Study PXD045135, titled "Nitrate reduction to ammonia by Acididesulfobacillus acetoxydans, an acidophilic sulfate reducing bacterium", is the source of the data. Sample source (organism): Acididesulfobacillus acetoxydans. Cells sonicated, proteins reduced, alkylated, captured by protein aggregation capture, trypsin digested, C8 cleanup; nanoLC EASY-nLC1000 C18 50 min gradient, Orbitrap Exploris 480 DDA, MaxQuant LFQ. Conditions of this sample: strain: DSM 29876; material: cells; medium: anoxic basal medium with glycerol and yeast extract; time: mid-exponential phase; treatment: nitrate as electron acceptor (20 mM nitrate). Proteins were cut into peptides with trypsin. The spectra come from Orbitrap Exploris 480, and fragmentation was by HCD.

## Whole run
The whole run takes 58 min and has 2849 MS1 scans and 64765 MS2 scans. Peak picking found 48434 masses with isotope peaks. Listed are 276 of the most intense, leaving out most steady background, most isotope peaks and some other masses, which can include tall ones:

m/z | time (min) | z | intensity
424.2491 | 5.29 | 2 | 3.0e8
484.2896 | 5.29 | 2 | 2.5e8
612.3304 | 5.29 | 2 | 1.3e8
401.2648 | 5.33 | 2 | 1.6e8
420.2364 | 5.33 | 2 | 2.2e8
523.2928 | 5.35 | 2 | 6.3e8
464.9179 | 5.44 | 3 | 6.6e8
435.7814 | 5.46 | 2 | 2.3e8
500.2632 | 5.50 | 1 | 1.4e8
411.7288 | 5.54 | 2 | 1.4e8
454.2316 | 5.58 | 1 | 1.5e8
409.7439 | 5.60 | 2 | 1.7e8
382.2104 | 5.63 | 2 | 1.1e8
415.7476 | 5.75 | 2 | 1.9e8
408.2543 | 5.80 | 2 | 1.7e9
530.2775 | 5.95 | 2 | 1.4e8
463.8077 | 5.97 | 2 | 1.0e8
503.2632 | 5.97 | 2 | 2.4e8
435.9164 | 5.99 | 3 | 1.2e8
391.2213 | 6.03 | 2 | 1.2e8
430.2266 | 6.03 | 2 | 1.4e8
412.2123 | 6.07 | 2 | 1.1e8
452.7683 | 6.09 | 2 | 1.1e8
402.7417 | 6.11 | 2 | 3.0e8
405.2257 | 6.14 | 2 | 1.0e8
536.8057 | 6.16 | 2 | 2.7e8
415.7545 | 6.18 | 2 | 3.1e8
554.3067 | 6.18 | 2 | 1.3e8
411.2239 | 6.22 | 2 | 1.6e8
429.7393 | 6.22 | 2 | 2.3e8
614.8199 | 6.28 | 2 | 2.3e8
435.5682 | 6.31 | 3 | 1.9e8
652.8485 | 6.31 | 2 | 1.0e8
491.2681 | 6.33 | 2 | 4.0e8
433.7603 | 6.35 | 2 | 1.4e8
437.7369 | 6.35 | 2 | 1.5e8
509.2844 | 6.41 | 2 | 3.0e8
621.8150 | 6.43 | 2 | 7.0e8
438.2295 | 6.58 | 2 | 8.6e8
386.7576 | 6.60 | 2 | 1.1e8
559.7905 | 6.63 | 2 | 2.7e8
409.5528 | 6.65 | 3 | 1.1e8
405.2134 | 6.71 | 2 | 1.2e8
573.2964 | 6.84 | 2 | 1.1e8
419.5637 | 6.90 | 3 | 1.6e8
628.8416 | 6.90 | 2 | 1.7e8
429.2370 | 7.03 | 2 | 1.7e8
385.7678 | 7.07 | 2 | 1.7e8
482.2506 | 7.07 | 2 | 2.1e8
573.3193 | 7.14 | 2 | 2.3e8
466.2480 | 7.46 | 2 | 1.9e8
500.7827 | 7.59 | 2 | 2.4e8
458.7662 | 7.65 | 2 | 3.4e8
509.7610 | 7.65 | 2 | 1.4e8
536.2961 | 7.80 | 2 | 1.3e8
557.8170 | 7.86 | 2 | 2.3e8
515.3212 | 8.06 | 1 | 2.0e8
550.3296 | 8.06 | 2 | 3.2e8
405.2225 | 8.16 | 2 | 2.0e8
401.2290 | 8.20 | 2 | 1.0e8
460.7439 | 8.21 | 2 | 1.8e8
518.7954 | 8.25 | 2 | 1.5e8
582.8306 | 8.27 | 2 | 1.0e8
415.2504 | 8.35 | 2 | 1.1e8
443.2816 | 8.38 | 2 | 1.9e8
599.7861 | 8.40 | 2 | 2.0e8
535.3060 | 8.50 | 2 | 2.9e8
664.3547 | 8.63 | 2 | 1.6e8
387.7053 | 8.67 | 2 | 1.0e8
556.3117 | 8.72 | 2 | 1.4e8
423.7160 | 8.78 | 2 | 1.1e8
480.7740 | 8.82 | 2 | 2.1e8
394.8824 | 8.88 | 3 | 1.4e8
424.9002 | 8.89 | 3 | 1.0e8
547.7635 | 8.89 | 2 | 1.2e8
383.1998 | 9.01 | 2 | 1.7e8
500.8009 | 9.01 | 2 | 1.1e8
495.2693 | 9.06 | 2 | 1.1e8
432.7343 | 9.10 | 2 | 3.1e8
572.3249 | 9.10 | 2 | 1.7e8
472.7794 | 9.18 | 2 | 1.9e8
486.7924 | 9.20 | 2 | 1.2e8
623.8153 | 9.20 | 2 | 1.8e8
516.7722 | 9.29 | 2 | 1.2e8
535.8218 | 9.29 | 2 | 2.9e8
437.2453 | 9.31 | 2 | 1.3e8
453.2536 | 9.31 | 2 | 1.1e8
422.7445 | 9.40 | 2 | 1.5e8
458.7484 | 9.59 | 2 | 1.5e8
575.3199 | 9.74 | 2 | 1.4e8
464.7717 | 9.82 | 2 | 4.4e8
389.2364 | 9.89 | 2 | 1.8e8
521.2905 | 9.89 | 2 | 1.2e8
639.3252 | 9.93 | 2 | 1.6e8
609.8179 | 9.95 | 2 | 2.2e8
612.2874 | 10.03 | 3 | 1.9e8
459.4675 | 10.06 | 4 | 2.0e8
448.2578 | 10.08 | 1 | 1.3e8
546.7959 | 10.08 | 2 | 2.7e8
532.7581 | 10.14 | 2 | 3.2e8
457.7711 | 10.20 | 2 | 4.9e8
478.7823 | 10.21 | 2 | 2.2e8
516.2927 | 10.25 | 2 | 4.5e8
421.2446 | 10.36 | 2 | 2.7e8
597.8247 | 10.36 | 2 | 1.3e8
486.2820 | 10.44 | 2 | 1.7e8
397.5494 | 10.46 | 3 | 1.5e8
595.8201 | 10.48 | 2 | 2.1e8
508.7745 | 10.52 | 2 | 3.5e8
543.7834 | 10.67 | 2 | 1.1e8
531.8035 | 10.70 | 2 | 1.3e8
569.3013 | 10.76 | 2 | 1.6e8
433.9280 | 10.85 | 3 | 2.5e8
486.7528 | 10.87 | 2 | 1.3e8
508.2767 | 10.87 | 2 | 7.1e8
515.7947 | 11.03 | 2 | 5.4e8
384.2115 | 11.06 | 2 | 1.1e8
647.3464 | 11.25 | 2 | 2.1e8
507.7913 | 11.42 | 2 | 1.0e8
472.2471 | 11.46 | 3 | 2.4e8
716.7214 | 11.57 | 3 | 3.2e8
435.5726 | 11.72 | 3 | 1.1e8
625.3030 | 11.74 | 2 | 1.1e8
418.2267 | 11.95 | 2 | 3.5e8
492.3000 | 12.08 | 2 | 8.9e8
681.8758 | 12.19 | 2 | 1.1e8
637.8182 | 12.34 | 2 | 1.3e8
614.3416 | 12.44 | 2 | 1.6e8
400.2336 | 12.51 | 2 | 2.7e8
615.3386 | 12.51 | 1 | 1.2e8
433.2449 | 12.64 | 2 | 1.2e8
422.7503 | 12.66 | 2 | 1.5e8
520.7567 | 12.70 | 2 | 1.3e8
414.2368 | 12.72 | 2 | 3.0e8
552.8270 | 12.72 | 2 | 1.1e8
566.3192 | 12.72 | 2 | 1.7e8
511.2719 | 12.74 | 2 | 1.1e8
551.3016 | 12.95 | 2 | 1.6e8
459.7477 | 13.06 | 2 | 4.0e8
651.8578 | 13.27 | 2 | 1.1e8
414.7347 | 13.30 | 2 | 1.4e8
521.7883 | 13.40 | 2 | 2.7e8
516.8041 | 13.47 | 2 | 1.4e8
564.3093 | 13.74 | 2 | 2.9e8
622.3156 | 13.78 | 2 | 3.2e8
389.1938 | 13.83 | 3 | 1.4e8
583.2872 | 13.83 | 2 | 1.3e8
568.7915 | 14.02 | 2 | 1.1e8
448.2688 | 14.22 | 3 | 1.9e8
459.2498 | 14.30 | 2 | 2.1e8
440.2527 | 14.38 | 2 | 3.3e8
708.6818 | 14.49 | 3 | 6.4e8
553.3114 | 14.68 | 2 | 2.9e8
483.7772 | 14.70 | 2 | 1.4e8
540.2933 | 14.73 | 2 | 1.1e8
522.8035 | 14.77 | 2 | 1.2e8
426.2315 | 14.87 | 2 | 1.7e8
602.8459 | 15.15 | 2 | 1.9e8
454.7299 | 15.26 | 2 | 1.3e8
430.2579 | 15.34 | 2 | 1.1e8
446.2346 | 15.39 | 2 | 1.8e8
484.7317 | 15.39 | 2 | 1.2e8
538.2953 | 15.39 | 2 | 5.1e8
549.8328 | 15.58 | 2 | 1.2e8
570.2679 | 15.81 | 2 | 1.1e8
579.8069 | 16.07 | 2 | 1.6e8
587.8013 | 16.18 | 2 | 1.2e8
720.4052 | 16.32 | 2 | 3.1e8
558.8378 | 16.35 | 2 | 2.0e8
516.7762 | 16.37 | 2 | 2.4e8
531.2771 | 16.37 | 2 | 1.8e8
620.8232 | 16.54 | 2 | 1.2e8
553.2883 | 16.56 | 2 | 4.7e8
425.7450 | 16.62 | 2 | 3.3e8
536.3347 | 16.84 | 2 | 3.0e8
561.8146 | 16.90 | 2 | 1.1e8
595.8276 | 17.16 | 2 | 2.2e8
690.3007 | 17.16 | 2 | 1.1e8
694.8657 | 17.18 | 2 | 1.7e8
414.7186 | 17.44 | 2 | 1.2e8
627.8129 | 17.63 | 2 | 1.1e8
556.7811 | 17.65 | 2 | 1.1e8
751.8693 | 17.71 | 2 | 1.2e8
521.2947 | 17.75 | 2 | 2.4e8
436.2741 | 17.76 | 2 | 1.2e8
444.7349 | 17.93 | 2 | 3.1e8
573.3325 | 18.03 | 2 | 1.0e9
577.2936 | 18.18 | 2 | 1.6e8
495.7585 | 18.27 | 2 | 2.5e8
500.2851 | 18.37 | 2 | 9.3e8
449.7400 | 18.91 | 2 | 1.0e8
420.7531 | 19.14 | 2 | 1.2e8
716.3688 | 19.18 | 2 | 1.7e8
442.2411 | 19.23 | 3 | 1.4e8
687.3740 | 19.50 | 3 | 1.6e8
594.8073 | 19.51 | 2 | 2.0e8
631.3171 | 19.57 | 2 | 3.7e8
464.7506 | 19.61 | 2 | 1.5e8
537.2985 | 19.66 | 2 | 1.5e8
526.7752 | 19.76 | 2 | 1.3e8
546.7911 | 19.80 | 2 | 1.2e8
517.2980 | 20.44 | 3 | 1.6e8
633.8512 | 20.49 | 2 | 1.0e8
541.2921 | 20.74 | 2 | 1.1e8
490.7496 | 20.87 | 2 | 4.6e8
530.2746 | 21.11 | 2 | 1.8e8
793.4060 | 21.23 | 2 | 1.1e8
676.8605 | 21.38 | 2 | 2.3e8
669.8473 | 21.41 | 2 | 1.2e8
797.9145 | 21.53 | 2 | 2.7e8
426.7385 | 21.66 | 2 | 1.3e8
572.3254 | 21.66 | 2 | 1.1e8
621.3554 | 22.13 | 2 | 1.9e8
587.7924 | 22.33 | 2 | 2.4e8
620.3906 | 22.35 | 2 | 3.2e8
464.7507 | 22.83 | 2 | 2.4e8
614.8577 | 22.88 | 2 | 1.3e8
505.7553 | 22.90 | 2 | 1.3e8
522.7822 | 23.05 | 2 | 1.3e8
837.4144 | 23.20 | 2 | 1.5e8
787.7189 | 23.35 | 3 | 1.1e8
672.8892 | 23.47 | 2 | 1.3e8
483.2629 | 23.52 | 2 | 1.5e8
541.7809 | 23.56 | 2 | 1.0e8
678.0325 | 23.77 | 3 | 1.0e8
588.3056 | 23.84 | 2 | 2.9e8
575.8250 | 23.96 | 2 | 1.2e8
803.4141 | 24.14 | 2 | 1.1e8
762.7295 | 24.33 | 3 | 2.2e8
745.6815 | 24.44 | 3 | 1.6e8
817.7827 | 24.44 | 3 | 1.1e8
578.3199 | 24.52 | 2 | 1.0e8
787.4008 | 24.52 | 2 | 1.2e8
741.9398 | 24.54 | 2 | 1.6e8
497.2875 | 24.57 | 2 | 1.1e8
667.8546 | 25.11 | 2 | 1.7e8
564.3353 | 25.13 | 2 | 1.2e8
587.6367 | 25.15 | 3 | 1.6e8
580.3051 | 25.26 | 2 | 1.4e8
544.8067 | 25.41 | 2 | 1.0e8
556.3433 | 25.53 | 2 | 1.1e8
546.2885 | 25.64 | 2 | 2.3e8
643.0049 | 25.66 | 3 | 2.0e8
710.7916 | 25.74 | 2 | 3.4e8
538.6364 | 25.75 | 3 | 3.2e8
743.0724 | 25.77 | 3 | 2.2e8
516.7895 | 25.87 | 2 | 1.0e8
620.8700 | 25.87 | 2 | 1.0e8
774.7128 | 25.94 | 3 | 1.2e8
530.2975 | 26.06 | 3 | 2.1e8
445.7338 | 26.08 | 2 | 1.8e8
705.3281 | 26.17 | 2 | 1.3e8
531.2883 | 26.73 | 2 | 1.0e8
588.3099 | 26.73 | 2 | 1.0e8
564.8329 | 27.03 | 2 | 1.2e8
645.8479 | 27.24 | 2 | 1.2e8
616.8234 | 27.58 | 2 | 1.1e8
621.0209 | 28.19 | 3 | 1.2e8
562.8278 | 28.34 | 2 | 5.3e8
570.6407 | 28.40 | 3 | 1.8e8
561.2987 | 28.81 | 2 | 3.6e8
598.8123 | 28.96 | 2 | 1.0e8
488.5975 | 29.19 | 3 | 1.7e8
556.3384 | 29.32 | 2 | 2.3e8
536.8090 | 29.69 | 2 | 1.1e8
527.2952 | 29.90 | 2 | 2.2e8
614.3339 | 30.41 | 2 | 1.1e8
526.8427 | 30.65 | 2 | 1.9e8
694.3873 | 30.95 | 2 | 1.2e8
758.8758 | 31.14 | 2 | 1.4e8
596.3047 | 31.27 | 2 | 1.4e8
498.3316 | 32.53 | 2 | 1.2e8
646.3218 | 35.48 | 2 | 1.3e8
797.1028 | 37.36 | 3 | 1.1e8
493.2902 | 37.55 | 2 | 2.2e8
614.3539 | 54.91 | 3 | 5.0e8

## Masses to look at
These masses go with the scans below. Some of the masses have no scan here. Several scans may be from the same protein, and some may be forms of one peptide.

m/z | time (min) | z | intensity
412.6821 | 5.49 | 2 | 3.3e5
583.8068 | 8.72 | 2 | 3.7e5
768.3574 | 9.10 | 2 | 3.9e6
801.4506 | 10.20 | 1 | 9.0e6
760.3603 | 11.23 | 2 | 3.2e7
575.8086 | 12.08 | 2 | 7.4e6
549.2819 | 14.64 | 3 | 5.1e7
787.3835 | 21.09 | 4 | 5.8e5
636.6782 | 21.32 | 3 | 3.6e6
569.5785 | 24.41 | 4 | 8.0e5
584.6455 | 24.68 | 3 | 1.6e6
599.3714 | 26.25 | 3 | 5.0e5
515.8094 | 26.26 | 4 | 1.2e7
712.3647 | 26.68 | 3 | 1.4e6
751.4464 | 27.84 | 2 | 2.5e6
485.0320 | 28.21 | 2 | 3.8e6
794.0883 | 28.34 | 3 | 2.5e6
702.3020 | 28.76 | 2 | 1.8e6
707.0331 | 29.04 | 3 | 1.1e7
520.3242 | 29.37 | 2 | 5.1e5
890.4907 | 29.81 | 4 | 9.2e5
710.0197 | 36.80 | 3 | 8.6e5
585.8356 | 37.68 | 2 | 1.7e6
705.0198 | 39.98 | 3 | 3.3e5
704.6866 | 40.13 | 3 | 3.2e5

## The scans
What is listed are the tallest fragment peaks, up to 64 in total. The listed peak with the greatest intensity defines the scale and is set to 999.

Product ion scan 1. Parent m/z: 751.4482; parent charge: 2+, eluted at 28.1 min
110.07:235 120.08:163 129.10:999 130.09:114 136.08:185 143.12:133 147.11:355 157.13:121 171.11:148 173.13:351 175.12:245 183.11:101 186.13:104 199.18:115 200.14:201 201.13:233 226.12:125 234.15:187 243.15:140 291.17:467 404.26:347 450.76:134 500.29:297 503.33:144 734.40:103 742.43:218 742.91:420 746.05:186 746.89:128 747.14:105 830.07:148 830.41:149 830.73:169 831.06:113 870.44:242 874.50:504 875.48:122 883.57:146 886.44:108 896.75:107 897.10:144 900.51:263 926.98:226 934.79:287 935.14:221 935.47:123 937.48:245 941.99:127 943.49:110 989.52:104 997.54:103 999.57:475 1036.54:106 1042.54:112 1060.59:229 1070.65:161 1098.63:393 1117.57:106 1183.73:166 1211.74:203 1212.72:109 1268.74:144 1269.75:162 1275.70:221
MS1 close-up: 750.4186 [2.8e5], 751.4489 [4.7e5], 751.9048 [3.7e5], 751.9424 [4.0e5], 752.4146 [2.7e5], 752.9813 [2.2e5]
Peak identities: y1 +K = 147.11 | y2 +S = 234.15 | y3 +G = 291.17 | y4 +I = 404.26 | y5 +V = 503.33 | y9 = 883.57 | b8 = 900.51 | b8^2 = 450.76 | b9 +V = 999.57 | b9^2 = 500.29 | b10 +V = 1098.63 | b11 +I = 1211.74 | b12 +G = 1268.74 | y1-H2O = 129.10 | y1-NH3 = 130.09 | a10 = 1070.65 | a11 = 1183.73 | p-H2O^2 = 742.43 | imm Y = 136.08 | b12 iso1 = 1269.75
Leading candidate: YADRIPLAVVIGSK
ID confidence: high
From: ATPase involved in chromosome partitioning (DEACI_0310, A0A8S0W5B9)

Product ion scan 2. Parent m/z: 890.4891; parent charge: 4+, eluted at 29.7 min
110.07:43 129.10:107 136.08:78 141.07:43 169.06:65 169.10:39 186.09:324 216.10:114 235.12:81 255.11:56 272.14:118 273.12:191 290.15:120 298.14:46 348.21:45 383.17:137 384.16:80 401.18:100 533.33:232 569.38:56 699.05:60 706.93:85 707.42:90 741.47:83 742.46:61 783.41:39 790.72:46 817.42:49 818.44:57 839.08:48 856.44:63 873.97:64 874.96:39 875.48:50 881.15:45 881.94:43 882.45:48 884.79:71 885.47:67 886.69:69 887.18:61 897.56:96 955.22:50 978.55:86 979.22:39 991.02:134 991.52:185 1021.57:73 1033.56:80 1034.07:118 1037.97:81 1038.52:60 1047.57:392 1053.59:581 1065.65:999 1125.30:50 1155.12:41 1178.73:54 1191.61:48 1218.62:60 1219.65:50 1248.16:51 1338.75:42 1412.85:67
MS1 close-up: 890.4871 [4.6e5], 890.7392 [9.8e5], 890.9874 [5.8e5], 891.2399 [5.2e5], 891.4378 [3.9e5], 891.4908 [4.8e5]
Peak identities: y5 = 569.38 | y7 +AT = 741.47 | y9 +GV = 897.56 | y11 +PA = 1065.65 | y11^2 = 533.33 | y12 +I = 1178.73 | y14 +PH = 1412.85 | y14^2 = 706.93 | y15^2 +A = 742.46 | y30^3 = 1053.59 | y32^3 +SQ = 1125.30 | b2 +AN = 186.09 | b3 +S = 273.12 | b4 +Q = 401.18 | b19^2 = 1038.52 | b2-NH3 = 169.06 | b3-H2O = 255.11 | b4-H2O = 383.17 | b4-NH3 = 384.16 | internal-AP = 169.10 | internal-SQ = 216.10 | internal-PH = 235.12 | internal-PEA = 298.14 | internal-PHI = 348.21 | imm H = 110.07 | imm Y = 136.08
Leading candidate: ANSQPEASVLQMDKKTYAIAPHIPAGVATPAILR
ID confidence: fairly high
From: Sulfite reductase (NADPH) (DEACI_1836, A0A8S0VWS6)

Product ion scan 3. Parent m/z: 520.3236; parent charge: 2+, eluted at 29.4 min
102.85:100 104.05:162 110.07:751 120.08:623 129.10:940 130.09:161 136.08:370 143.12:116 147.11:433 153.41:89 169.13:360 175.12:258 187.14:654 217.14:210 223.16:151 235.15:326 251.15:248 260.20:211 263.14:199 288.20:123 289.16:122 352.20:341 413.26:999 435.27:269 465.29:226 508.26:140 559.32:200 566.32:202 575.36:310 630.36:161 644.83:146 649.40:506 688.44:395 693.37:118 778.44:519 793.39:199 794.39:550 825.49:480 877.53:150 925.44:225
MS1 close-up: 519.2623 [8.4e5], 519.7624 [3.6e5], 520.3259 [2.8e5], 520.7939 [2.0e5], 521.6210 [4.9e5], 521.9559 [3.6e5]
Peak identities: y1 +K = 147.11 | y2 +L = 260.20 | y5 +LAM = 575.36 | y6 +L = 688.44 | y7 +H = 825.49 | y7^2 = 413.26 | b3 +TLH = 352.20 | b4 +L = 465.29 | b6 +LA = 649.40 | y1-H2O = 129.10 | y1-NH3 = 130.09 | a2 = 187.14 | internal-LH-CO = 223.16 | internal-LH = 251.15 | internal-HLLA = 435.27 | imm M = 104.05 | imm H = 110.07
Leading candidate: TLHLLAMLK
ID confidence: high
From: ATPase involved in chromosome partitioning (DEACI_0310, A0A8S0W5B9)

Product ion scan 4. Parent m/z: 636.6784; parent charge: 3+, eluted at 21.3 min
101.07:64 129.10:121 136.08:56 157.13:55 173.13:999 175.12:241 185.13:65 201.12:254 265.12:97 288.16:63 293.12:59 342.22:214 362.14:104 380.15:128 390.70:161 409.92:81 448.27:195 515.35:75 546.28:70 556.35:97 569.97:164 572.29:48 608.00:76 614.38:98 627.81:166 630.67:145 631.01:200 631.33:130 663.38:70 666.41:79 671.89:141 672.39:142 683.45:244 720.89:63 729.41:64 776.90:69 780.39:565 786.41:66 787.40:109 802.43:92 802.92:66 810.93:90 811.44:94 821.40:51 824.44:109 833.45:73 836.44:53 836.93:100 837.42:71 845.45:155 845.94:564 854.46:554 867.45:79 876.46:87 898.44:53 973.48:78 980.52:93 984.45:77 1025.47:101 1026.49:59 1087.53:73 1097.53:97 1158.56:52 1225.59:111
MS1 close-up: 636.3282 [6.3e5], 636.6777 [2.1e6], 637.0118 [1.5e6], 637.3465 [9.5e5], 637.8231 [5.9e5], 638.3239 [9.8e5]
Peak identities: y1 +R = 175.12 | y4 +AIR = 515.35 | y6^2 +PA = 342.22 | y10^2 = 614.38 | y11^2 +D = 671.89 | y12^2 +D = 729.41 | y14^2 +SY = 854.46 | y14^3 = 569.97 | b2 +SI = 201.12 | b3 +S = 288.16 | b8 = 984.45 | b9 +I = 1097.53 | b10 +Q = 1225.59 | b15^2 = 867.45 | y6-NH3 = 666.41 | y11-NH3^2 = 663.38 | y12-NH3^2 = 720.89 | y13-NH3^2 = 802.43 | y14-H2O^2 = 845.45 | y14-NH3^2 = 845.94 | b14-H2O^2 = 780.39 | a2 = 173.13 | p-H2O^3 = 630.67 | p-NH3^3 = 631.01 | internal-AI-CO = 157.13 | internal-AI = 185.13 | imm Q = 101.07 | imm Y = 136.08 | y11^2 iso1 = 672.39
Leading candidate: SISYDDRFIQPAAIRR
ID confidence: high
From: ATPase involved in chromosome partitioning (DEACI_0310, A0A8S0W5B9)

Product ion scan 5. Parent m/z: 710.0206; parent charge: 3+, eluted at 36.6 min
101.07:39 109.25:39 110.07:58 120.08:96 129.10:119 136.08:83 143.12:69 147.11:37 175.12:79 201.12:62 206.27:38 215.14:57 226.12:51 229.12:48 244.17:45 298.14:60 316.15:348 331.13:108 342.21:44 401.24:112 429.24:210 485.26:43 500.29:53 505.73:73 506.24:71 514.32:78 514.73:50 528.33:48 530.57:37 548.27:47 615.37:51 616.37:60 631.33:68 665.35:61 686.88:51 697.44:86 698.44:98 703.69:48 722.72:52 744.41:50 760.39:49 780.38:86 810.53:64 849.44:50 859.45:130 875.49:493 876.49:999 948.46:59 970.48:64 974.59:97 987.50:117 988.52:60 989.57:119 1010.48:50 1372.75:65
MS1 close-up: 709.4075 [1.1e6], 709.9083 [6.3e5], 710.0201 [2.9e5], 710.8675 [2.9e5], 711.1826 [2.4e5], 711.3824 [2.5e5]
Peak identities: y1 +K = 147.11 | y2 +P = 244.17 | y4 +AN = 429.24 | y5 +A = 500.29 | y6 +M = 631.33 | y7 +I = 744.41 | y8 +D = 859.45 | y9 +Q = 987.50 | b5 = 665.35 | b6 +D = 780.38 | b8^2 +M[+15.9949]T = 514.73 | y1-H2O = 129.10 | y9-NH3 = 970.48 | y9-H2O^2 = 485.26 | b8-H2O^2 = 505.73 | imm Q = 101.07 | imm F = 120.08
Leading candidate: M[+15.9949]RFTLDM[+15.9949]TLQDIMAANPK
ID confidence: high
From: Sulfite reductase (NADPH) (DEACI_1836, A0A8S0VWS6)

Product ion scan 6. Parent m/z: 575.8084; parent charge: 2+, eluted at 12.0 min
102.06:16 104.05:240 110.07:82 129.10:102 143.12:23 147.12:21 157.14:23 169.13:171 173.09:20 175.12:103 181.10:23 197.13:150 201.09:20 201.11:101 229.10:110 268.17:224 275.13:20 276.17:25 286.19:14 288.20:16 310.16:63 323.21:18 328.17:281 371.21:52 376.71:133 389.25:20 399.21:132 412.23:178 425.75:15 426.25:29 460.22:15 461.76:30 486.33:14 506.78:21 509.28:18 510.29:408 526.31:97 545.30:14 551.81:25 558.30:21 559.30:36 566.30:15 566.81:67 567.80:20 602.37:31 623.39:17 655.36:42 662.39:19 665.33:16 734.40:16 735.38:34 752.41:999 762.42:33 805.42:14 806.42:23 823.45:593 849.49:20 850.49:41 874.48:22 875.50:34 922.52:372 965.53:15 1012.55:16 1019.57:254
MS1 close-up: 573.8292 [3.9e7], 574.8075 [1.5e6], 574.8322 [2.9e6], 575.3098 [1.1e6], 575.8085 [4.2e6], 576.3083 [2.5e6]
Peak identities: y1 +R = 175.12 | y2 +T = 276.17 | y3 +L = 389.25 | y4 +H = 526.31 | y5 +E = 655.36 | y6 +P = 752.41 | y6^2 = 376.71 | y7 +A = 823.45 | y7^2 = 412.23 | y8 +V = 922.52 | y8^2 = 461.76 | y9 +P = 1019.57 | y9^2 = 510.29 | b2 +MP = 229.10 | b3 +V = 328.17 | b4 +A = 399.21 | y4-NH3 = 509.28 | y6-H2O = 734.40 | y6-NH3 = 735.38 | y7-NH3 = 806.42 | b3-H2O = 310.16 | a2 = 201.11 | a4 = 371.21 | internal-PV-CO = 169.13 | internal-PV = 197.13 | internal-PVA = 268.17 | imm E = 102.06 | imm M = 104.05 | imm H = 110.07
Leading candidate: MPVAPEHLTR
ID confidence: high
From: ATPase involved in chromosome partitioning (DEACI_0310, A0A8S0W5B9)

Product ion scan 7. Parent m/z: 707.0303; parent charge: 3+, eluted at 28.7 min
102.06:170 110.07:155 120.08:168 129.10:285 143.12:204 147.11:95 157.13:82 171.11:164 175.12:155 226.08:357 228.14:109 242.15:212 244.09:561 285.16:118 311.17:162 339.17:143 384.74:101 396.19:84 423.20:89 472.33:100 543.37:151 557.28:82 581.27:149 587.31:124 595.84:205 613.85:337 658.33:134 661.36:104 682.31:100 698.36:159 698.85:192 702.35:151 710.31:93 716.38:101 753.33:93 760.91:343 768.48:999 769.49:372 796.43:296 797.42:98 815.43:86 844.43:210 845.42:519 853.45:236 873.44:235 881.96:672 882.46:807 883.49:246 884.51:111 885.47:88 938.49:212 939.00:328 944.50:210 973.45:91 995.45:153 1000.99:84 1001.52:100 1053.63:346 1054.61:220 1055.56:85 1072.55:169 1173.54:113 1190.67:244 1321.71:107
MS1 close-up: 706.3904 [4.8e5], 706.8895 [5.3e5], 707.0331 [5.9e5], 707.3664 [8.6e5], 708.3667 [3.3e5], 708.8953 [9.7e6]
Peak identities: y1 +R = 175.12 | y4 +LLA = 472.33 | y5 +A = 543.37 | y7 +PQ = 768.48 | y7^2 = 384.74 | y8 +D = 883.49 | y10 +GI = 1053.63 | y11 +H = 1190.67 | y11^2 = 595.84 | y12 +M = 1321.71 | y12^2 = 661.36 | y14^2 +AQ = 760.91 | y15^2 +A = 796.43 | y16^2 +N = 853.45 | y17^2 +G = 881.96 | y18^2 +L = 938.49 | b2 +EN = 244.09 | y13-H2O^2 = 716.38 | y17-NH3^2 = 873.44 | b2-H2O = 226.08 | b3-H2O = 339.17 | b4-H2O = 396.19 | b6-H2O = 581.27 | a1 = 102.06 | internal-LG-CO = 143.12 | internal-LG = 171.11 | internal-NL = 228.14 | internal-NLG = 285.16 | internal-HGID = 423.20 | imm H = 110.07 | y17^2 iso1 = 882.46 | y18^2 iso1 = 939.00
Leading candidate: ENLGNAAQMHGIDPQALLAR
ID confidence: high
From: Sulfite reductase (NADPH) (DEACI_1836, A0A8S0VWS6)

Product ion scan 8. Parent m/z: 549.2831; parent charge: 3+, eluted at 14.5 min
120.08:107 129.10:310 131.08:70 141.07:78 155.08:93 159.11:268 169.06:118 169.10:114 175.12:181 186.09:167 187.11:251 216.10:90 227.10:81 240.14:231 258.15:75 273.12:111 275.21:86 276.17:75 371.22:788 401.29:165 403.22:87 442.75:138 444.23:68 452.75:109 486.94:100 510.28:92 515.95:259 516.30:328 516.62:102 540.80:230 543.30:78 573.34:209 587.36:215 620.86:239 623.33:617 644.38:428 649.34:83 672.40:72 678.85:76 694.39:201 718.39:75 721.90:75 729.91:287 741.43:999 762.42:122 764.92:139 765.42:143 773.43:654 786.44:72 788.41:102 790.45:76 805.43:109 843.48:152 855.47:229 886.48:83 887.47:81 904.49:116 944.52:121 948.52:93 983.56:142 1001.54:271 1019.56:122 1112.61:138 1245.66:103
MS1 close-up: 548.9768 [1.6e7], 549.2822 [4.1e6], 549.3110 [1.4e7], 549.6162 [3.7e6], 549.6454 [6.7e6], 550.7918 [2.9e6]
Peak identities: y2 +KK = 275.21 | y5 +QMD = 649.34 | y6 +L = 762.42 | y8 +SV = 948.52 | y9 +A = 1019.56 | y11 +PE = 1245.66 | y11^2 = 623.33 | b2 +AN = 186.09 | b3 +S = 273.12 | y1-H2O = 129.10 | y3-NH3^2 = 187.11 | y7-H2O = 843.48 | y9-H2O = 1001.54 | y12-NH3^2 = 678.85 | b2-NH3 = 169.06
Leading candidate: ANSQPEASVLQMDKK
ID confidence: high
From: Sulfite reductase (NADPH) (DEACI_1836, A0A8S0VWS6)
Likely co-fragmented peptide: VSAFKEKNPGADIIR [z=3] - y1 = 175.12 | b3 = 258.15 | y3 = 401.29 | y5 = 587.36 | y6 = 644.38 | y7 = 741.43 | b7 = 790.45 | y8 = 855.47 | b8 = 904.49 | y9 = 983.56 | y10 = 1112.61

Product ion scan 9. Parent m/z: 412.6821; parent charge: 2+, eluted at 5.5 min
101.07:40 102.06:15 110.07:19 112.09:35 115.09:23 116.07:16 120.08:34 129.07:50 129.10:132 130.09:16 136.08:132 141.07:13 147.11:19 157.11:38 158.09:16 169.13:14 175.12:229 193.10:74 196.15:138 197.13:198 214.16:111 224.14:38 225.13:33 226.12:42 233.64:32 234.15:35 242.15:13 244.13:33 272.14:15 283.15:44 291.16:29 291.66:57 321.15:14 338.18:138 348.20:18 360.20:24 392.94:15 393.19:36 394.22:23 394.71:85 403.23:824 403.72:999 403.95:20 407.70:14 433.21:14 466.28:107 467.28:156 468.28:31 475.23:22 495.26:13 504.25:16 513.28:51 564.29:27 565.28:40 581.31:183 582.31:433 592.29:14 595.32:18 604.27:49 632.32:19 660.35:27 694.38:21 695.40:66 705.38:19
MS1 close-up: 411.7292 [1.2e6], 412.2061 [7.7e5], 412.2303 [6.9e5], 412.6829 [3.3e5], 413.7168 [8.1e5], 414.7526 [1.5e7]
Peak identities: y1 +R = 175.12 | y3 +GQ = 360.20 | y4 +D = 475.23 | y5 +E = 604.27 | y1-H2O = 157.11 | y1-NH3 = 158.09 | a2 = 193.10 | imm Q = 101.07 | imm E = 102.06 | imm R-NH3 = 112.09 | imm Y = 136.08
Leading candidate: GYEDGQR
ID confidence: fairly high
From: ATPase involved in chromosome partitioning (DEACI_0310, A0A8S0W5B9)

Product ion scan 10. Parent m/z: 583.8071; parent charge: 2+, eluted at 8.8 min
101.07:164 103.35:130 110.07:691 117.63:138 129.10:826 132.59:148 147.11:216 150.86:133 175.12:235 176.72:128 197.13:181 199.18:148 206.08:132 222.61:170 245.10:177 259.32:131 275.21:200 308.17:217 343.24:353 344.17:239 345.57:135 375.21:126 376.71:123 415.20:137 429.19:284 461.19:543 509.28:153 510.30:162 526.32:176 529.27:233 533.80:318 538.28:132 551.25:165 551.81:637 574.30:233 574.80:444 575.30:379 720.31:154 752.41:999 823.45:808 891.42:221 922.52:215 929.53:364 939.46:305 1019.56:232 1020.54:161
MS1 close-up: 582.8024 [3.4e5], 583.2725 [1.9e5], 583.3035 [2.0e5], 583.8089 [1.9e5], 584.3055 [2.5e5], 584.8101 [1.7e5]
Relative to scan 6, the neutral mass is about 16.00 Da heavier. Recurring here: scan 6's y1, y6, y6^2, y7, y8 and y9. Shifted by that mass: that scan's b2 to 245.10, b3 to 344.17, b4 to 415.20.
Peak identities: y1 +R = 175.12 | y6 = 752.41 | y6^2 = 376.71 | y7 +A = 823.45 | y8 +V = 922.52 | y9 +P = 1019.56 | b2 +M[+15.9949]P = 245.10 | b3 +V = 344.17 | b4 +A = 415.20 | y4-NH3 = 509.28 | p-H2O^2 = 574.80 | p-NH3^2 = 575.30 | imm H = 110.07
Leading candidate: M[+15.9949]PVAPEHLTR
ID confidence: high
From: ATPase involved in chromosome partitioning (DEACI_0310, A0A8S0W5B9)

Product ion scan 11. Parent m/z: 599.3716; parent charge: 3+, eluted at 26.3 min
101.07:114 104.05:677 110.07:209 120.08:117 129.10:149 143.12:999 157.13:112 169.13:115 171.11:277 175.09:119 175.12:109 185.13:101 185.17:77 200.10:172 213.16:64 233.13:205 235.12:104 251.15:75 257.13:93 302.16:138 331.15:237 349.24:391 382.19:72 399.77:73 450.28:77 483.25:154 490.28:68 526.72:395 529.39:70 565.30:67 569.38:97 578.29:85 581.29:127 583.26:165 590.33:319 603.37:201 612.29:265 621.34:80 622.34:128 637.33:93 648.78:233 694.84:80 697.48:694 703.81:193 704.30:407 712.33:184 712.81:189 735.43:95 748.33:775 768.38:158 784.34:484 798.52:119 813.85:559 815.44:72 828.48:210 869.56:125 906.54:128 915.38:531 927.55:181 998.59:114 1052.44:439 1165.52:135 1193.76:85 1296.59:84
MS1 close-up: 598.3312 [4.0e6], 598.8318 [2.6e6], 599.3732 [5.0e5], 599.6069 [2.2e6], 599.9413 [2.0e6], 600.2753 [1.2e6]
Peak identities: y4 = 529.39 | y6 +PA = 697.48 | y6^2 = 349.24 | y7 +T = 798.52 | y7^2 = 399.77 | y8 +A = 869.56 | b2 +AI = 185.13 | b5 +APH = 490.28 | b6 +I = 603.37 | b9 +PAG = 828.48 | b10 +V = 927.55 | b11 +A = 998.59 | y1-H2O = 129.10 | a2 = 157.13 | imm H = 110.07
Leading candidate: AIAPHIPAGVATPAILRK
ID confidence: fairly high
From: Sulfite reductase (NADPH) (DEACI_1836, A0A8S0VWS6)

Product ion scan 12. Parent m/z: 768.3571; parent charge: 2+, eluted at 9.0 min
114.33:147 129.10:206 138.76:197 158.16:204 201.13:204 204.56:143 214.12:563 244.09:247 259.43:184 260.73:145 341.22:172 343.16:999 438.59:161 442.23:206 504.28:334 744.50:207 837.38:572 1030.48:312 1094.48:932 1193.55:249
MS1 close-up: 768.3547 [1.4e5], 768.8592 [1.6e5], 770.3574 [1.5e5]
Peak identities: y5 = 504.28 | y8 +GEM[+15.9949] = 837.38 | y10 +EQ = 1094.48 | y11 +V = 1193.55 | b2 +VN = 214.12 | b3 +E = 343.16 | b4 +V = 442.23 | y1-H2O = 129.10 | y2-NH3 = 201.13 | y10-CH4SO = 1030.48 | internal-NE = 244.09
Leading candidate: VNEVEQGEM[+15.9949]SAQAK
ID confidence: fairly high
From: Sulfite reductase (NADPH) (DEACI_1836, A0A8S0VWS6)

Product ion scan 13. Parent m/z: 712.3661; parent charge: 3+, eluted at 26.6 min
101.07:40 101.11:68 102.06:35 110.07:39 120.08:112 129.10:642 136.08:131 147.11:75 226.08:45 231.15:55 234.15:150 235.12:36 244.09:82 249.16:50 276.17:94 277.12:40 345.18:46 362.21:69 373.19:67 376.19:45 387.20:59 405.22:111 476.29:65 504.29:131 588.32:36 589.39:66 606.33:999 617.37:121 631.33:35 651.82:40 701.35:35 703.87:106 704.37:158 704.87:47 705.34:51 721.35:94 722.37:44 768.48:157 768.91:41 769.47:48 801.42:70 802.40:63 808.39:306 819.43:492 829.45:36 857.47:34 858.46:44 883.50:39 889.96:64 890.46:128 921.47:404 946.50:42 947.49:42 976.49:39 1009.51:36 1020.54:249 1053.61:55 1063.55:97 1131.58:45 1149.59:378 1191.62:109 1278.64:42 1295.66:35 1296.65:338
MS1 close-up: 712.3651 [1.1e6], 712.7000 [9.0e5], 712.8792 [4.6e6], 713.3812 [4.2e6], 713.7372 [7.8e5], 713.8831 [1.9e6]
Compared with scan 7, the neutral mass is about 16.01 Da heavier. The peaks in common include that scan's b2, y7, y8 and y10. Moved by the same mass, divided by the ion's charge: that scan's y14^2 to 768.91, y17^2 to 889.96, y18^2 to 946.50.
Peak identities: y7 = 768.48 | y8 +D = 883.50 | y10 +GI = 1053.61 | y14^2 = 768.91 | y17^2 +GNA = 889.96 | y18^2 +L = 946.50 | b2 +EN = 244.09 | b2-H2O = 226.08 | a1 = 102.06 | imm Q = 101.07 | imm H = 110.07 | y17^2 iso1 = 890.46
Leading candidate: ENLGNAAQM[+15.9949]HGIDPQALLAR
ID confidence: fairly high
From: Sulfite reductase (NADPH) (DEACI_1836, A0A8S0VWS6)
Likely co-fragmented peptide: KFEVLSDPFQSK [z=2] - y1 = 147.11 | y2 = 234.15 | b2 = 276.17 | y3 = 362.21 | b3 = 405.22 | b4 = 504.29 | y5 = 606.33 | b5 = 617.37 | y6 = 721.35 | y7 = 808.39 | b7 = 819.43 | y8 = 921.47 | y9 = 1020.54 | b9 = 1063.55 | y10 = 1149.59 | b11 = 1278.64 | y11 = 1296.65

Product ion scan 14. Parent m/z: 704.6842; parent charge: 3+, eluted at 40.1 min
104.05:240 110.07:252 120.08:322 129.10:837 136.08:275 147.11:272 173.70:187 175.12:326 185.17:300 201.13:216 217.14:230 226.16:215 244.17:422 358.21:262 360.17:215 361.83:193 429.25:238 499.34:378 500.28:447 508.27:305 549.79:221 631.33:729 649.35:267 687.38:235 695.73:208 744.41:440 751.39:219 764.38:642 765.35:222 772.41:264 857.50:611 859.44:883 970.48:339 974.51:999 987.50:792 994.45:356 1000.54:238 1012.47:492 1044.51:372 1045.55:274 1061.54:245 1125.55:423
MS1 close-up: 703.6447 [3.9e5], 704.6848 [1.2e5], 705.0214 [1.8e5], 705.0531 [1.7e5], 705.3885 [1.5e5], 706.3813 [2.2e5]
Relative to scan 5, the neutral mass is about 16.01 Da lighter. Shared peaks include that scan's y1, y2, y4, y5, y6, y7, y8 and y9. Moved by the same mass: scan 5's b5 to 649.35, b6 to 764.38.
Peak identities: y1 +K = 147.11 | y2 +P = 244.17 | y3 +N = 358.21 | y4 +A = 429.25 | y5 +A = 500.28 | y6 +M = 631.33 | y7 +I = 744.41 | y8 +D = 859.44 | y9 +Q = 987.50 | b5 = 649.35 | b6 +D = 764.38 | b8 +M[+15.9949]T = 1012.47 | b9 +L = 1125.55 | y1-H2O = 129.10 | y2-H2O = 226.16 | y9-NH3 = 970.48 | b8-H2O = 994.45 | imm M = 104.05 | imm F = 120.08
Leading candidate: MRFTLDM[+15.9949]TLQDIMAANPK
ID confidence: high
From: Sulfite reductase (NADPH) (DEACI_1836, A0A8S0VWS6)

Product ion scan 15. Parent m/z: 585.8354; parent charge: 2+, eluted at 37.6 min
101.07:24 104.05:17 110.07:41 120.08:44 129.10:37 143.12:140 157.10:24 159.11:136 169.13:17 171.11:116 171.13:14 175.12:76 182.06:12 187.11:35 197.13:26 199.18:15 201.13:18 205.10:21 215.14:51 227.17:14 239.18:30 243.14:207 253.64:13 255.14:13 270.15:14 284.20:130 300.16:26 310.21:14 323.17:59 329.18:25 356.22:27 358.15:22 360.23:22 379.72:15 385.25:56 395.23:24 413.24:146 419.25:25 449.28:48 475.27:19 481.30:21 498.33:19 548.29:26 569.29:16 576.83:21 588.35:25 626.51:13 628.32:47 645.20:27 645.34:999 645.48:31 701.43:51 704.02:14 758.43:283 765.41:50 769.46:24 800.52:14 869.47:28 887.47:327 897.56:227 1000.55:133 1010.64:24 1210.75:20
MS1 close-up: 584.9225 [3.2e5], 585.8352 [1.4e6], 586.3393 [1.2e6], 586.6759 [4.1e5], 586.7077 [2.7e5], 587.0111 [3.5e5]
Peak identities: y1 +R = 175.12 | y3 +ML = 419.25 | y4 +E = 548.29 | y5 +P = 645.34 | y5^2 = 323.17 | y6 +I = 758.43 | y6^2 = 379.72 | y7 +E = 887.47 | y8 +L = 1000.55 | b2 +GL = 171.11 | b3 +L = 284.20 | b4 +E = 413.24 | y5-NH3 = 628.32 | b4-H2O = 395.23 | a2 = 143.12 | a4 = 385.25 | p-H2O^2 = 576.83 | internal-LE-CO = 215.14 | internal-LE = 243.14 | internal-LLE = 356.22 | imm M = 104.05
Leading candidate: GLLEIPEMLR
ID confidence: high
From: ATPase involved in chromosome partitioning (DEACI_0310, A0A8S0W5B9)
Likely co-fragmented peptide: SVTMQSLIPVLLDGRK [z=3] - b2 = 187.11 | y3 = 360.23 | y4 = 475.27 | y5 = 588.35 | y6 = 701.43 | y8 = 897.56 | y9 = 1010.64 | y11 = 1210.75

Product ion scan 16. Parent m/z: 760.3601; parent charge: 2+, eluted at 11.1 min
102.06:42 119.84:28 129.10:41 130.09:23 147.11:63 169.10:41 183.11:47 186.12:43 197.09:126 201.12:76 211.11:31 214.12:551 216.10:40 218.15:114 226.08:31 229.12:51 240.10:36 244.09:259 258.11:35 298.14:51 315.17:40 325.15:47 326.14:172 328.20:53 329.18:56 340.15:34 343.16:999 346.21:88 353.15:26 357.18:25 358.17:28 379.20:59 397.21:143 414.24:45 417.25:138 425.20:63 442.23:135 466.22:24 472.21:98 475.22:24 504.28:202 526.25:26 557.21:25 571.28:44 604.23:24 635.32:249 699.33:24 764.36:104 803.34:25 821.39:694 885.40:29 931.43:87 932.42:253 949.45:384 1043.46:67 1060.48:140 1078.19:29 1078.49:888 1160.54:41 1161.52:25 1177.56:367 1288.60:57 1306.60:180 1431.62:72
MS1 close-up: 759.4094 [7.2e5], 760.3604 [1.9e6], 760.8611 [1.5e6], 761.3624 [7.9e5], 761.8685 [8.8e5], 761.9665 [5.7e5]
Compared with scan 12, this peptide measures about 15.99 Da lighter. Recurring here: that scan's b2, b3, b4 and y5. Moved by the same mass: scan 12's y8 to 821.39, y10 to 1078.49, y11 to 1177.56.
Peak identities: y1 +K = 147.11 | y2 +A = 218.15 | y3 +Q = 346.21 | y4 +A = 417.25 | y5 +S = 504.28 | y6 +M = 635.32 | y7 +E = 764.36 | y8 +G = 821.39 | y9 +Q = 949.45 | y9^2 = 475.22 | y10 +E = 1078.49 | y11 +V = 1177.56 | y12 +E = 1306.60 | b2 +VN = 214.12 | b3 +E = 343.16 | b4 +V = 442.23 | b5 +E = 571.28 | b6 +Q = 699.33 | b8 +GE = 885.40 | y1-H2O = 129.10 | y1-NH3 = 130.09 | y2-NH3 = 201.12 | y3-H2O = 328.20 | y3-NH3 = 329.18 | y9-H2O = 931.43 | y9-NH3 = 932.42 | y9-H2O^2 = 466.22 | y10-H2O = 1060.48 | y11-NH3 = 1160.54 | y12-H2O = 1288.60 | b2-NH3 = 197.09 | b3-H2O = 325.15 | b3-NH3 = 326.14 | b4-NH3 = 425.20 | a2 = 186.12 | a3 = 315.17 | a4 = 414.24 | internal-EV-H2O = 211.11 | internal-NE-CO = 216.10 | internal-NE-H2O = 226.08 | internal-EV = 229.12 | internal-EQ-H2O = 240.10 | internal-NE = 244.09 | internal-EQ = 258.11 | internal-VEQ = 357.18 | internal-NEVE = 472.21 | imm E = 102.06
Leading candidate: VNEVEQGEMSAQAK
ID confidence: high
From: Sulfite reductase (NADPH) (DEACI_1836, A0A8S0VWS6)

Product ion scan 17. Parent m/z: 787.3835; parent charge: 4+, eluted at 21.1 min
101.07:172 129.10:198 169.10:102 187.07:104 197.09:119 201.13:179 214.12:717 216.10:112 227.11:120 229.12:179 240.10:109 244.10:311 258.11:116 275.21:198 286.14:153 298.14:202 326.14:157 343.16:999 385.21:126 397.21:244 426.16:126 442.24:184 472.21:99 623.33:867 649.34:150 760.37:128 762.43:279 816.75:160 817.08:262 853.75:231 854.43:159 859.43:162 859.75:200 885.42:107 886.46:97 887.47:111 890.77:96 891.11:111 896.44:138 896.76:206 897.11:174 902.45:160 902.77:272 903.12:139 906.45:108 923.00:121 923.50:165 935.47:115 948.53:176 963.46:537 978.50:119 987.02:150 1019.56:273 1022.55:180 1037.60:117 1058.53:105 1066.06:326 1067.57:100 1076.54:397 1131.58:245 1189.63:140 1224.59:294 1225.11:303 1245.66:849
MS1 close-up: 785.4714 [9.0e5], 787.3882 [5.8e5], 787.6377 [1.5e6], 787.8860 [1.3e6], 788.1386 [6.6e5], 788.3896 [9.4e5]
Compared with scan 8, the neutral mass is about 1500.68 Da heavier. The peaks in common include that scan's y2, y5, y6, y8, y9, y11 and y11^2.
Peak identities: y2 +KK = 275.21 | y5 +QMD = 649.34 | y6 +L = 762.43 | y8 +SV = 948.53 | y9 +A = 1019.56 | y11 +PE = 1245.66 | y11^2 = 623.33 | y16^2 = 887.47 | y17^2 +A = 923.00 | y18^2 +Q = 987.02 | y19^2 +A = 1022.55 | y20^2 +S = 1066.06 | y21^2 +M = 1131.58 | y23^2 +GE = 1224.59 | y23^3 = 816.75 | y24^3 +Q = 859.43 | y25^3 +E = 902.45 | y26^3 +V = 935.47 | b2 +VN = 214.12 | b3 +E = 343.16 | b4 +V = 442.24 | b8 = 885.42 | y1-H2O = 129.10 | y18-NH3^2 = 978.50 | b2-NH3 = 197.09 | b3-NH3 = 326.14 | internal-GE = 187.07 | internal-EV-CO = 201.13 | internal-SQ = 216.10 | internal-PE = 227.11 | internal-EV = 229.12 | internal-EQ-H2O = 240.10 | internal-NE = 244.10 | internal-EQ = 258.11 | internal-PEA = 298.14 | internal-NEVE = 472.21 | imm Q = 101.07 | y23^3 iso1 = 817.08 | y17^2 iso1 = 923.50
Leading candidate: VNEVEQGEMSAQAKANSQPEASVLQMDKK
ID confidence: high
From: Sulfite reductase (NADPH) (DEACI_1836, A0A8S0VWS6)

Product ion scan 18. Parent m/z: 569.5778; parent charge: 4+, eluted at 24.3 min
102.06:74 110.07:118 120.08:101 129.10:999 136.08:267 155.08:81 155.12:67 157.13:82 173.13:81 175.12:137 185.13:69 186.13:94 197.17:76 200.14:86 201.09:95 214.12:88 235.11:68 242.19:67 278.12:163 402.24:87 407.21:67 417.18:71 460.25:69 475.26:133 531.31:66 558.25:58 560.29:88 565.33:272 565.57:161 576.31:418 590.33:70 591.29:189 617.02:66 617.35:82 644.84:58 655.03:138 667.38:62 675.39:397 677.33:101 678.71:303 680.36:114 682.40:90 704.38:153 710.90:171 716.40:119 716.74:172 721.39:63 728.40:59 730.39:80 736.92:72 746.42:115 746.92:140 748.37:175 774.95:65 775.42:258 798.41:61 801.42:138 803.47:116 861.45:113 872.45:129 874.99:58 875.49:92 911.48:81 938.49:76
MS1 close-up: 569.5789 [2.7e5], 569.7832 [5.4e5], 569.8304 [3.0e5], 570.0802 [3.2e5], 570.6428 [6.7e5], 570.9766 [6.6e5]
Peak identities: y1 +R = 175.12 | y4 +TAQ = 475.26 | y5 +T = 576.31 | y6 +V = 675.39 | y7 +K = 803.47 | y7^2 = 402.24 | y11^2 = 565.33 | y13^2 +YQ = 710.90 | y14^2 +K = 774.95 | y16^2 +AE = 874.99 | y18^3 +DV = 655.03 | y19^3 +A = 678.71 | y20^3 +I = 716.40 | b2 +KI = 242.19 | b12^2 = 644.84 | b13^2 +A = 680.36 | b14^2 +L = 736.92 | b14-NH3^2 = 728.40 | internal-AAA = 214.12 | imm E = 102.06 | imm Y = 136.08 | y20^3 iso1 = 716.74 | y16^2 iso1 = 875.49
Leading candidate: KIADVAEKYQAAALKVTTAQR
ID confidence: high
From: Sulfite reductase (NADPH) (DEACI_1836, A0A8S0VWS6)

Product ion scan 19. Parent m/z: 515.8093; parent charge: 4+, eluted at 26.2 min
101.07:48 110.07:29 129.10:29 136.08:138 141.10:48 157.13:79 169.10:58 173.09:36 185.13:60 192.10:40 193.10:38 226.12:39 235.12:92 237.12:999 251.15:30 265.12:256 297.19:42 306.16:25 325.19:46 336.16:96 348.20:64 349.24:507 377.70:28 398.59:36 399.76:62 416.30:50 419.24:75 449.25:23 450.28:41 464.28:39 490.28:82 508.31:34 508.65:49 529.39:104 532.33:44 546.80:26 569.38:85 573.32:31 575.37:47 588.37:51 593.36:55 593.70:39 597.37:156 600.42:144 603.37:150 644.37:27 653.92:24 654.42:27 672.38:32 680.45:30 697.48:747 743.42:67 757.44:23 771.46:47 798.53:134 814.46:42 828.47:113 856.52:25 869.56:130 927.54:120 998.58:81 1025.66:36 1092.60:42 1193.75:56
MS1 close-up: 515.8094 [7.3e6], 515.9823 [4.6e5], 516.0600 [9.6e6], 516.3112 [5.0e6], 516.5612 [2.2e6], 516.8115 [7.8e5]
Against scan 11, the neutral mass is about 264.12 Da heavier. The two peak together, so the shorter may have broken off the longer in the ion source. Recurring here: scan 11's y4, y6, y6^2, y7, y7^2 and y8. Moved by the same mass: that scan's b2 to 449.25 (b4 here), b9 to 1092.60 (b11 here).
Peak identities: y3 +LRK = 416.30 | y4 +I = 529.39 | y5 +A = 600.42 | y6 +P = 697.48 | y6^2 = 349.24 | y7 +T = 798.53 | y7^2 = 399.76 | y8 +A = 869.56 | y10 +GV = 1025.66 | y12 +PA = 1193.75 | y12^2 = 597.37 | y12^3 = 398.59 | y13^2 +I = 653.92 | b2 +TY = 265.12 | b3 +A = 336.16 | b4 +I = 449.25 | b7^2 +APH = 377.70 | b11 = 1092.60 | b11^2 = 546.80 | y1-H2O = 129.10 | y6-NH3 = 680.45 | y12-H2O^2 = 588.37 | a2 = 237.12 | internal-AP-CO = 141.10 | internal-AI-CO = 157.13 | internal-AP = 169.10 | internal-AT = 173.09 | internal-AI = 185.13 | internal-PAG = 226.12 | internal-PH = 235.12 | internal-HI = 251.15 | internal-APH = 306.16 | internal-PAGV = 325.19 | internal-PHI = 348.20 | internal-IAPH = 419.24 | internal-PHIPAG = 573.32 | imm H = 110.07 | imm Y = 136.08 | y13^2 iso1 = 654.42
Leading candidate: TYAIAPHIPAGVATPAILRK
ID confidence: high
From: Sulfite reductase (NADPH) (DEACI_1836, A0A8S0VWS6)

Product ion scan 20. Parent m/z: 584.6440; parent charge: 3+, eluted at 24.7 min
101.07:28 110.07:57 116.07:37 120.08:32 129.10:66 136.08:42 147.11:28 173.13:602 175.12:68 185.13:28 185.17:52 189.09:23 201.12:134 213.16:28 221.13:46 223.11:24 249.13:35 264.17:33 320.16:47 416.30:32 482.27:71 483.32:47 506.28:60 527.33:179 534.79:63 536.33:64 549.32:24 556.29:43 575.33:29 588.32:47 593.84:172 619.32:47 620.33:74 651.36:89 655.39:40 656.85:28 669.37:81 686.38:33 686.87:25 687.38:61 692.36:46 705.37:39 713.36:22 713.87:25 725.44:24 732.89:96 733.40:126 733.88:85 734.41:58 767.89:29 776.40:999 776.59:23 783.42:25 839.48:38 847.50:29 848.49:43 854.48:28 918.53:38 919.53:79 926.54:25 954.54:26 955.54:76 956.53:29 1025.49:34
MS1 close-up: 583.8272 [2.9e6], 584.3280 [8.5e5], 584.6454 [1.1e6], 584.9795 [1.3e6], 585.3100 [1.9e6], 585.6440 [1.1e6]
Relative to scan 4, the neutral mass is about 156.10 Da lighter. Recurring here: scan 4's b2 and y1. Shifted by that mass, divided by the ion's charge: scan 4's y6^2 to 264.17 (y5^2 here), y10^2 to 536.33 (y9^2 here), y11^2 to 593.84 (y10^2 here), y12^2 to 651.36 (y11^2 here), y14^2 to 776.40 (y13^2 here).
Peak identities: y1 +R = 175.12 | y5 = 527.33 | y5^2 = 264.17 | y6 +Q = 655.39 | y9^2 +RFI = 536.33 | y10^2 +D = 593.84 | y11^2 +D = 651.36 | y12^2 +Y = 732.89 | y13^2 +S = 776.40 | b2 +SI = 201.12 | y13-NH3^2 = 767.89 | a2 = 173.13 | internal-AI = 185.13 | imm Q = 101.07 | imm F = 120.08 | imm Y = 136.08 | y12^2 iso1 = 733.40
Leading candidate: SISYDDRFIQPAAIR
ID confidence: high
From: ATPase involved in chromosome partitioning (DEACI_0310, A0A8S0W5B9)

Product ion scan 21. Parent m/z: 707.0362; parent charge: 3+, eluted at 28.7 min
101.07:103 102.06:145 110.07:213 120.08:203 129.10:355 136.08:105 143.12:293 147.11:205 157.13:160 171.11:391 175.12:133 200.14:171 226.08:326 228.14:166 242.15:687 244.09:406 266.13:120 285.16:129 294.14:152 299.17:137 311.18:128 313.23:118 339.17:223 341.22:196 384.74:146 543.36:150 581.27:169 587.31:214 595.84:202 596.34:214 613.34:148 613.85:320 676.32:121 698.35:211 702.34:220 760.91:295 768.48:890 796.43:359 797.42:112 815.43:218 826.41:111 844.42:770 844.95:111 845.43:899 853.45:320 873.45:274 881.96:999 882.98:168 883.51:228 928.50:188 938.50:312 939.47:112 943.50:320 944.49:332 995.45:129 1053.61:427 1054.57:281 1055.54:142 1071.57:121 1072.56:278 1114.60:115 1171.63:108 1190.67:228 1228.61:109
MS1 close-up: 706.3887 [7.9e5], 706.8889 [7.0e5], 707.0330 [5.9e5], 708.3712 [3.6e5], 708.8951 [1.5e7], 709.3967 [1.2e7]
The same precursor as scan 7 and at about the same time. The peaks in common include that scan's y10, y11, y11^2, y14^2, y15^2, y16^2, y17^2 and y18^2.
Peak identities: y1 +R = 175.12 | y5 = 543.36 | y7 +PQ = 768.48 | y7^2 = 384.74 | y8 +D = 883.51 | y10 +GI = 1053.61 | y11 +H = 1190.67 | y11^2 = 595.84 | y14^2 +AQM = 760.91 | y15^2 +A = 796.43 | y16^2 +N = 853.45 | y17^2 +G = 881.96 | y18^2 +L = 938.50 | b2 +EN = 244.09 | y16-NH3^2 = 844.95 | y17-NH3^2 = 873.45 | b2-H2O = 226.08 | b3-H2O = 339.17 | b6-H2O = 581.27 | a1 = 102.06 | internal-NL-CO = 200.14 | internal-NL = 228.14 | internal-NLG = 285.16 | imm Q = 101.07 | imm H = 110.07 | y11^2 iso1 = 596.34
Leading candidate: ENLGNAAQMHGIDPQALLAR
ID confidence: high
From: Sulfite reductase (NADPH) (DEACI_1836, A0A8S0VWS6)
Likely co-fragmented peptide: GIAVQVPAWDVEK [z=2] - y1 = 147.11 | b2 = 171.11 | b3 = 242.15 | b4 = 341.22 | y7 = 844.42 | y8 = 943.50

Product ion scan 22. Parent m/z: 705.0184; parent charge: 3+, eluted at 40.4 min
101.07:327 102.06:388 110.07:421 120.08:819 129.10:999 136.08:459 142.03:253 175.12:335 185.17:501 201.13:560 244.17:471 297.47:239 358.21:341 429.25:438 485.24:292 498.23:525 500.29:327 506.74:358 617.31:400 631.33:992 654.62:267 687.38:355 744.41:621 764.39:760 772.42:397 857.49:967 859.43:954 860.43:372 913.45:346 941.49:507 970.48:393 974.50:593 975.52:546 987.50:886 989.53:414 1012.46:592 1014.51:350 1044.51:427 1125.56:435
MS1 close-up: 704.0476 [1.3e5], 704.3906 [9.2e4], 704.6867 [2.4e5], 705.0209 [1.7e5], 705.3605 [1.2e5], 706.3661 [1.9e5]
Peak identities: y2 +PK = 244.17 | y3 +N = 358.21 | y4 +A = 429.25 | y5 +A = 500.29 | y6 +M = 631.33 | y7 +I = 744.41 | y8 +D = 859.43 | y9 +Q = 987.50 | b6 = 764.39 | b8 +M[+15.9949]T = 1012.46 | b8^2 = 506.74 | b9 +L = 1125.56 | y1-H2O = 129.10 | y9-NH3 = 970.48 | y9-H2O^2 = 485.24 | b8-NH3^2 = 498.23 | imm Q = 101.07 | imm F = 120.08
Leading candidate: MRFTLDM[+15.9949]TLQDIMAANPK picked at isotope +1
ID confidence: fairly high
From: Sulfite reductase (NADPH) (DEACI_1836, A0A8S0VWS6)

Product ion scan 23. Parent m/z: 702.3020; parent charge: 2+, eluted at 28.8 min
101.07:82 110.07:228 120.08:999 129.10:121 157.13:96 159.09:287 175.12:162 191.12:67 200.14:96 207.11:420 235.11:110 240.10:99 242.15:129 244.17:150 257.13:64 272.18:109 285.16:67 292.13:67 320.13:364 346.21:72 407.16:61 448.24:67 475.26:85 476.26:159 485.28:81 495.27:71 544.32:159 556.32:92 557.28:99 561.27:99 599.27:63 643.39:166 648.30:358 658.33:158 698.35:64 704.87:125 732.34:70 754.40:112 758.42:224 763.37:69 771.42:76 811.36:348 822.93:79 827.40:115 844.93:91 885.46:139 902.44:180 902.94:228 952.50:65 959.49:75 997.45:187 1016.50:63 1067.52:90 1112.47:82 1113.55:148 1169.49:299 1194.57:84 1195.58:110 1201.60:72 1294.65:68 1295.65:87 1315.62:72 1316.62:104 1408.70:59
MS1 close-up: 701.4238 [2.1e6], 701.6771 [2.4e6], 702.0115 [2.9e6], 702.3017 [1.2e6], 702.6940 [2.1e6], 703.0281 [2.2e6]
Peak identities: y1 +R = 175.12 | y5 = 561.27 | y6 +S = 648.30 | y7 +Y = 811.36 | y8 +W = 997.45 | y9 +D = 1112.47 | y10 +G = 1169.49 | b2 +SF = 235.11 | b3 +G = 292.13 | b4 +D = 407.16 | a2 = 207.11 | imm F = 120.08 | imm W = 159.09
Leading candidate: SFGDWYSAAEDR
ID confidence: high
From: ATPase involved in chromosome partitioning (DEACI_0310, A0A8S0W5B9)
Likely co-fragmented peptide: DGFIQQVDSPMNLYNHPK [z=3] - y2 = 244.17 | b3 = 320.13 | y4 = 495.27 | y5 = 658.33 | y6 = 771.42 | y7 = 885.46 | y8 = 1016.50 | y9 = 1113.55 | y11 = 1315.62

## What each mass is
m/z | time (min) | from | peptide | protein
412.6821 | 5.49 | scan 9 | GYEDGQR | ATPase involved in chromosome partitioning (A0A8S0W5B9)
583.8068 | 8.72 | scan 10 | M[+15.9949]PVAPEHLTR | ATPase involved in chromosome partitioning (A0A8S0W5B9)
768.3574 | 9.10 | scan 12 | VNEVEQGEM[+15.9949]SAQAK | Sulfite reductase (NADPH) (A0A8S0VWS6)
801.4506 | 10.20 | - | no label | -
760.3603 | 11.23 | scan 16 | VNEVEQGEMSAQAK | Sulfite reductase (NADPH) (A0A8S0VWS6)
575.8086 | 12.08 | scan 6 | MPVAPEHLTR | ATPase involved in chromosome partitioning (A0A8S0W5B9)
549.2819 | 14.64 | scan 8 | ANSQPEASVLQMDKK | Sulfite reductase (NADPH) (A0A8S0VWS6)
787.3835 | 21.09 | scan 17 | VNEVEQGEMSAQAKANSQPEASVLQMDKK | Sulfite reductase (NADPH) (A0A8S0VWS6)
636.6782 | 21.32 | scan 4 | SISYDDRFIQPAAIRR | ATPase involved in chromosome partitioning (A0A8S0W5B9)
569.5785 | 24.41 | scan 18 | KIADVAEKYQAAALKVTTAQR | Sulfite reductase (NADPH) (A0A8S0VWS6)
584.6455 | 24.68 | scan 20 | SISYDDRFIQPAAIR | ATPase involved in chromosome partitioning (A0A8S0W5B9)
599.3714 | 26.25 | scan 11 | AIAPHIPAGVATPAILRK | Sulfite reductase (NADPH) (A0A8S0VWS6)
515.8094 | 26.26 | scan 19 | TYAIAPHIPAGVATPAILRK | Sulfite reductase (NADPH) (A0A8S0VWS6)
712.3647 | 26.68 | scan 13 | ENLGNAAQM[+15.9949]HGIDPQALLAR | Sulfite reductase (NADPH) (A0A8S0VWS6)
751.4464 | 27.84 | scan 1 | YADRIPLAVVIGSK | ATPase involved in chromosome partitioning (A0A8S0W5B9)
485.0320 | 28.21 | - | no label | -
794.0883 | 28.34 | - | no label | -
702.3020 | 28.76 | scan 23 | SFGDWYSAAEDR | ATPase involved in chromosome partitioning (A0A8S0W5B9)
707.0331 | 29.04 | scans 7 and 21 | ENLGNAAQMHGIDPQALLAR | Sulfite reductase (NADPH) (A0A8S0VWS6)
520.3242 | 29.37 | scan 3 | TLHLLAMLK | ATPase involved in chromosome partitioning (A0A8S0W5B9)
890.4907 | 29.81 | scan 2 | ANSQPEASVLQMDKKTYAIAPHIPAGVATPAILR | Sulfite reductase (NADPH) (A0A8S0VWS6)
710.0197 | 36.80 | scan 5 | M[+15.9949]RFTLDM[+15.9949]TLQDIMAANPK | Sulfite reductase (NADPH) (A0A8S0VWS6)
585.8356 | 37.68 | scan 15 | GLLEIPEMLR | ATPase involved in chromosome partitioning (A0A8S0W5B9)
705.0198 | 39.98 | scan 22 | MRFTLDM[+15.9949]TLQDIMAANPK picked at isotope +1 | Sulfite reductase (NADPH) (A0A8S0VWS6)
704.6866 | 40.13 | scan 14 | MRFTLDM[+15.9949]TLQDIMAANPK | Sulfite reductase (NADPH) (A0A8S0VWS6)

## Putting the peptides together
- Scans 1, 3, 4, 6, 9, 10, 15, 20 and 23: 8 peptides of ATPase involved in chromosome partitioning (DEACI_0310, A0A8S0W5B9). These scans cover residues 59-70, 143-151, 243-252, 470-483, 643-652, 784-799 and 828-834 of its 896 residues.
- Scans 2, 5, 7, 8, 11, 12, 13, 14, 16, 17, 18, 19, 21 and 22: 9 peptides of Sulfite reductase (NADPH) (DEACI_1836, A0A8S0VWS6). These scans cover residues 1-18 and 39-127 of its 300 residues.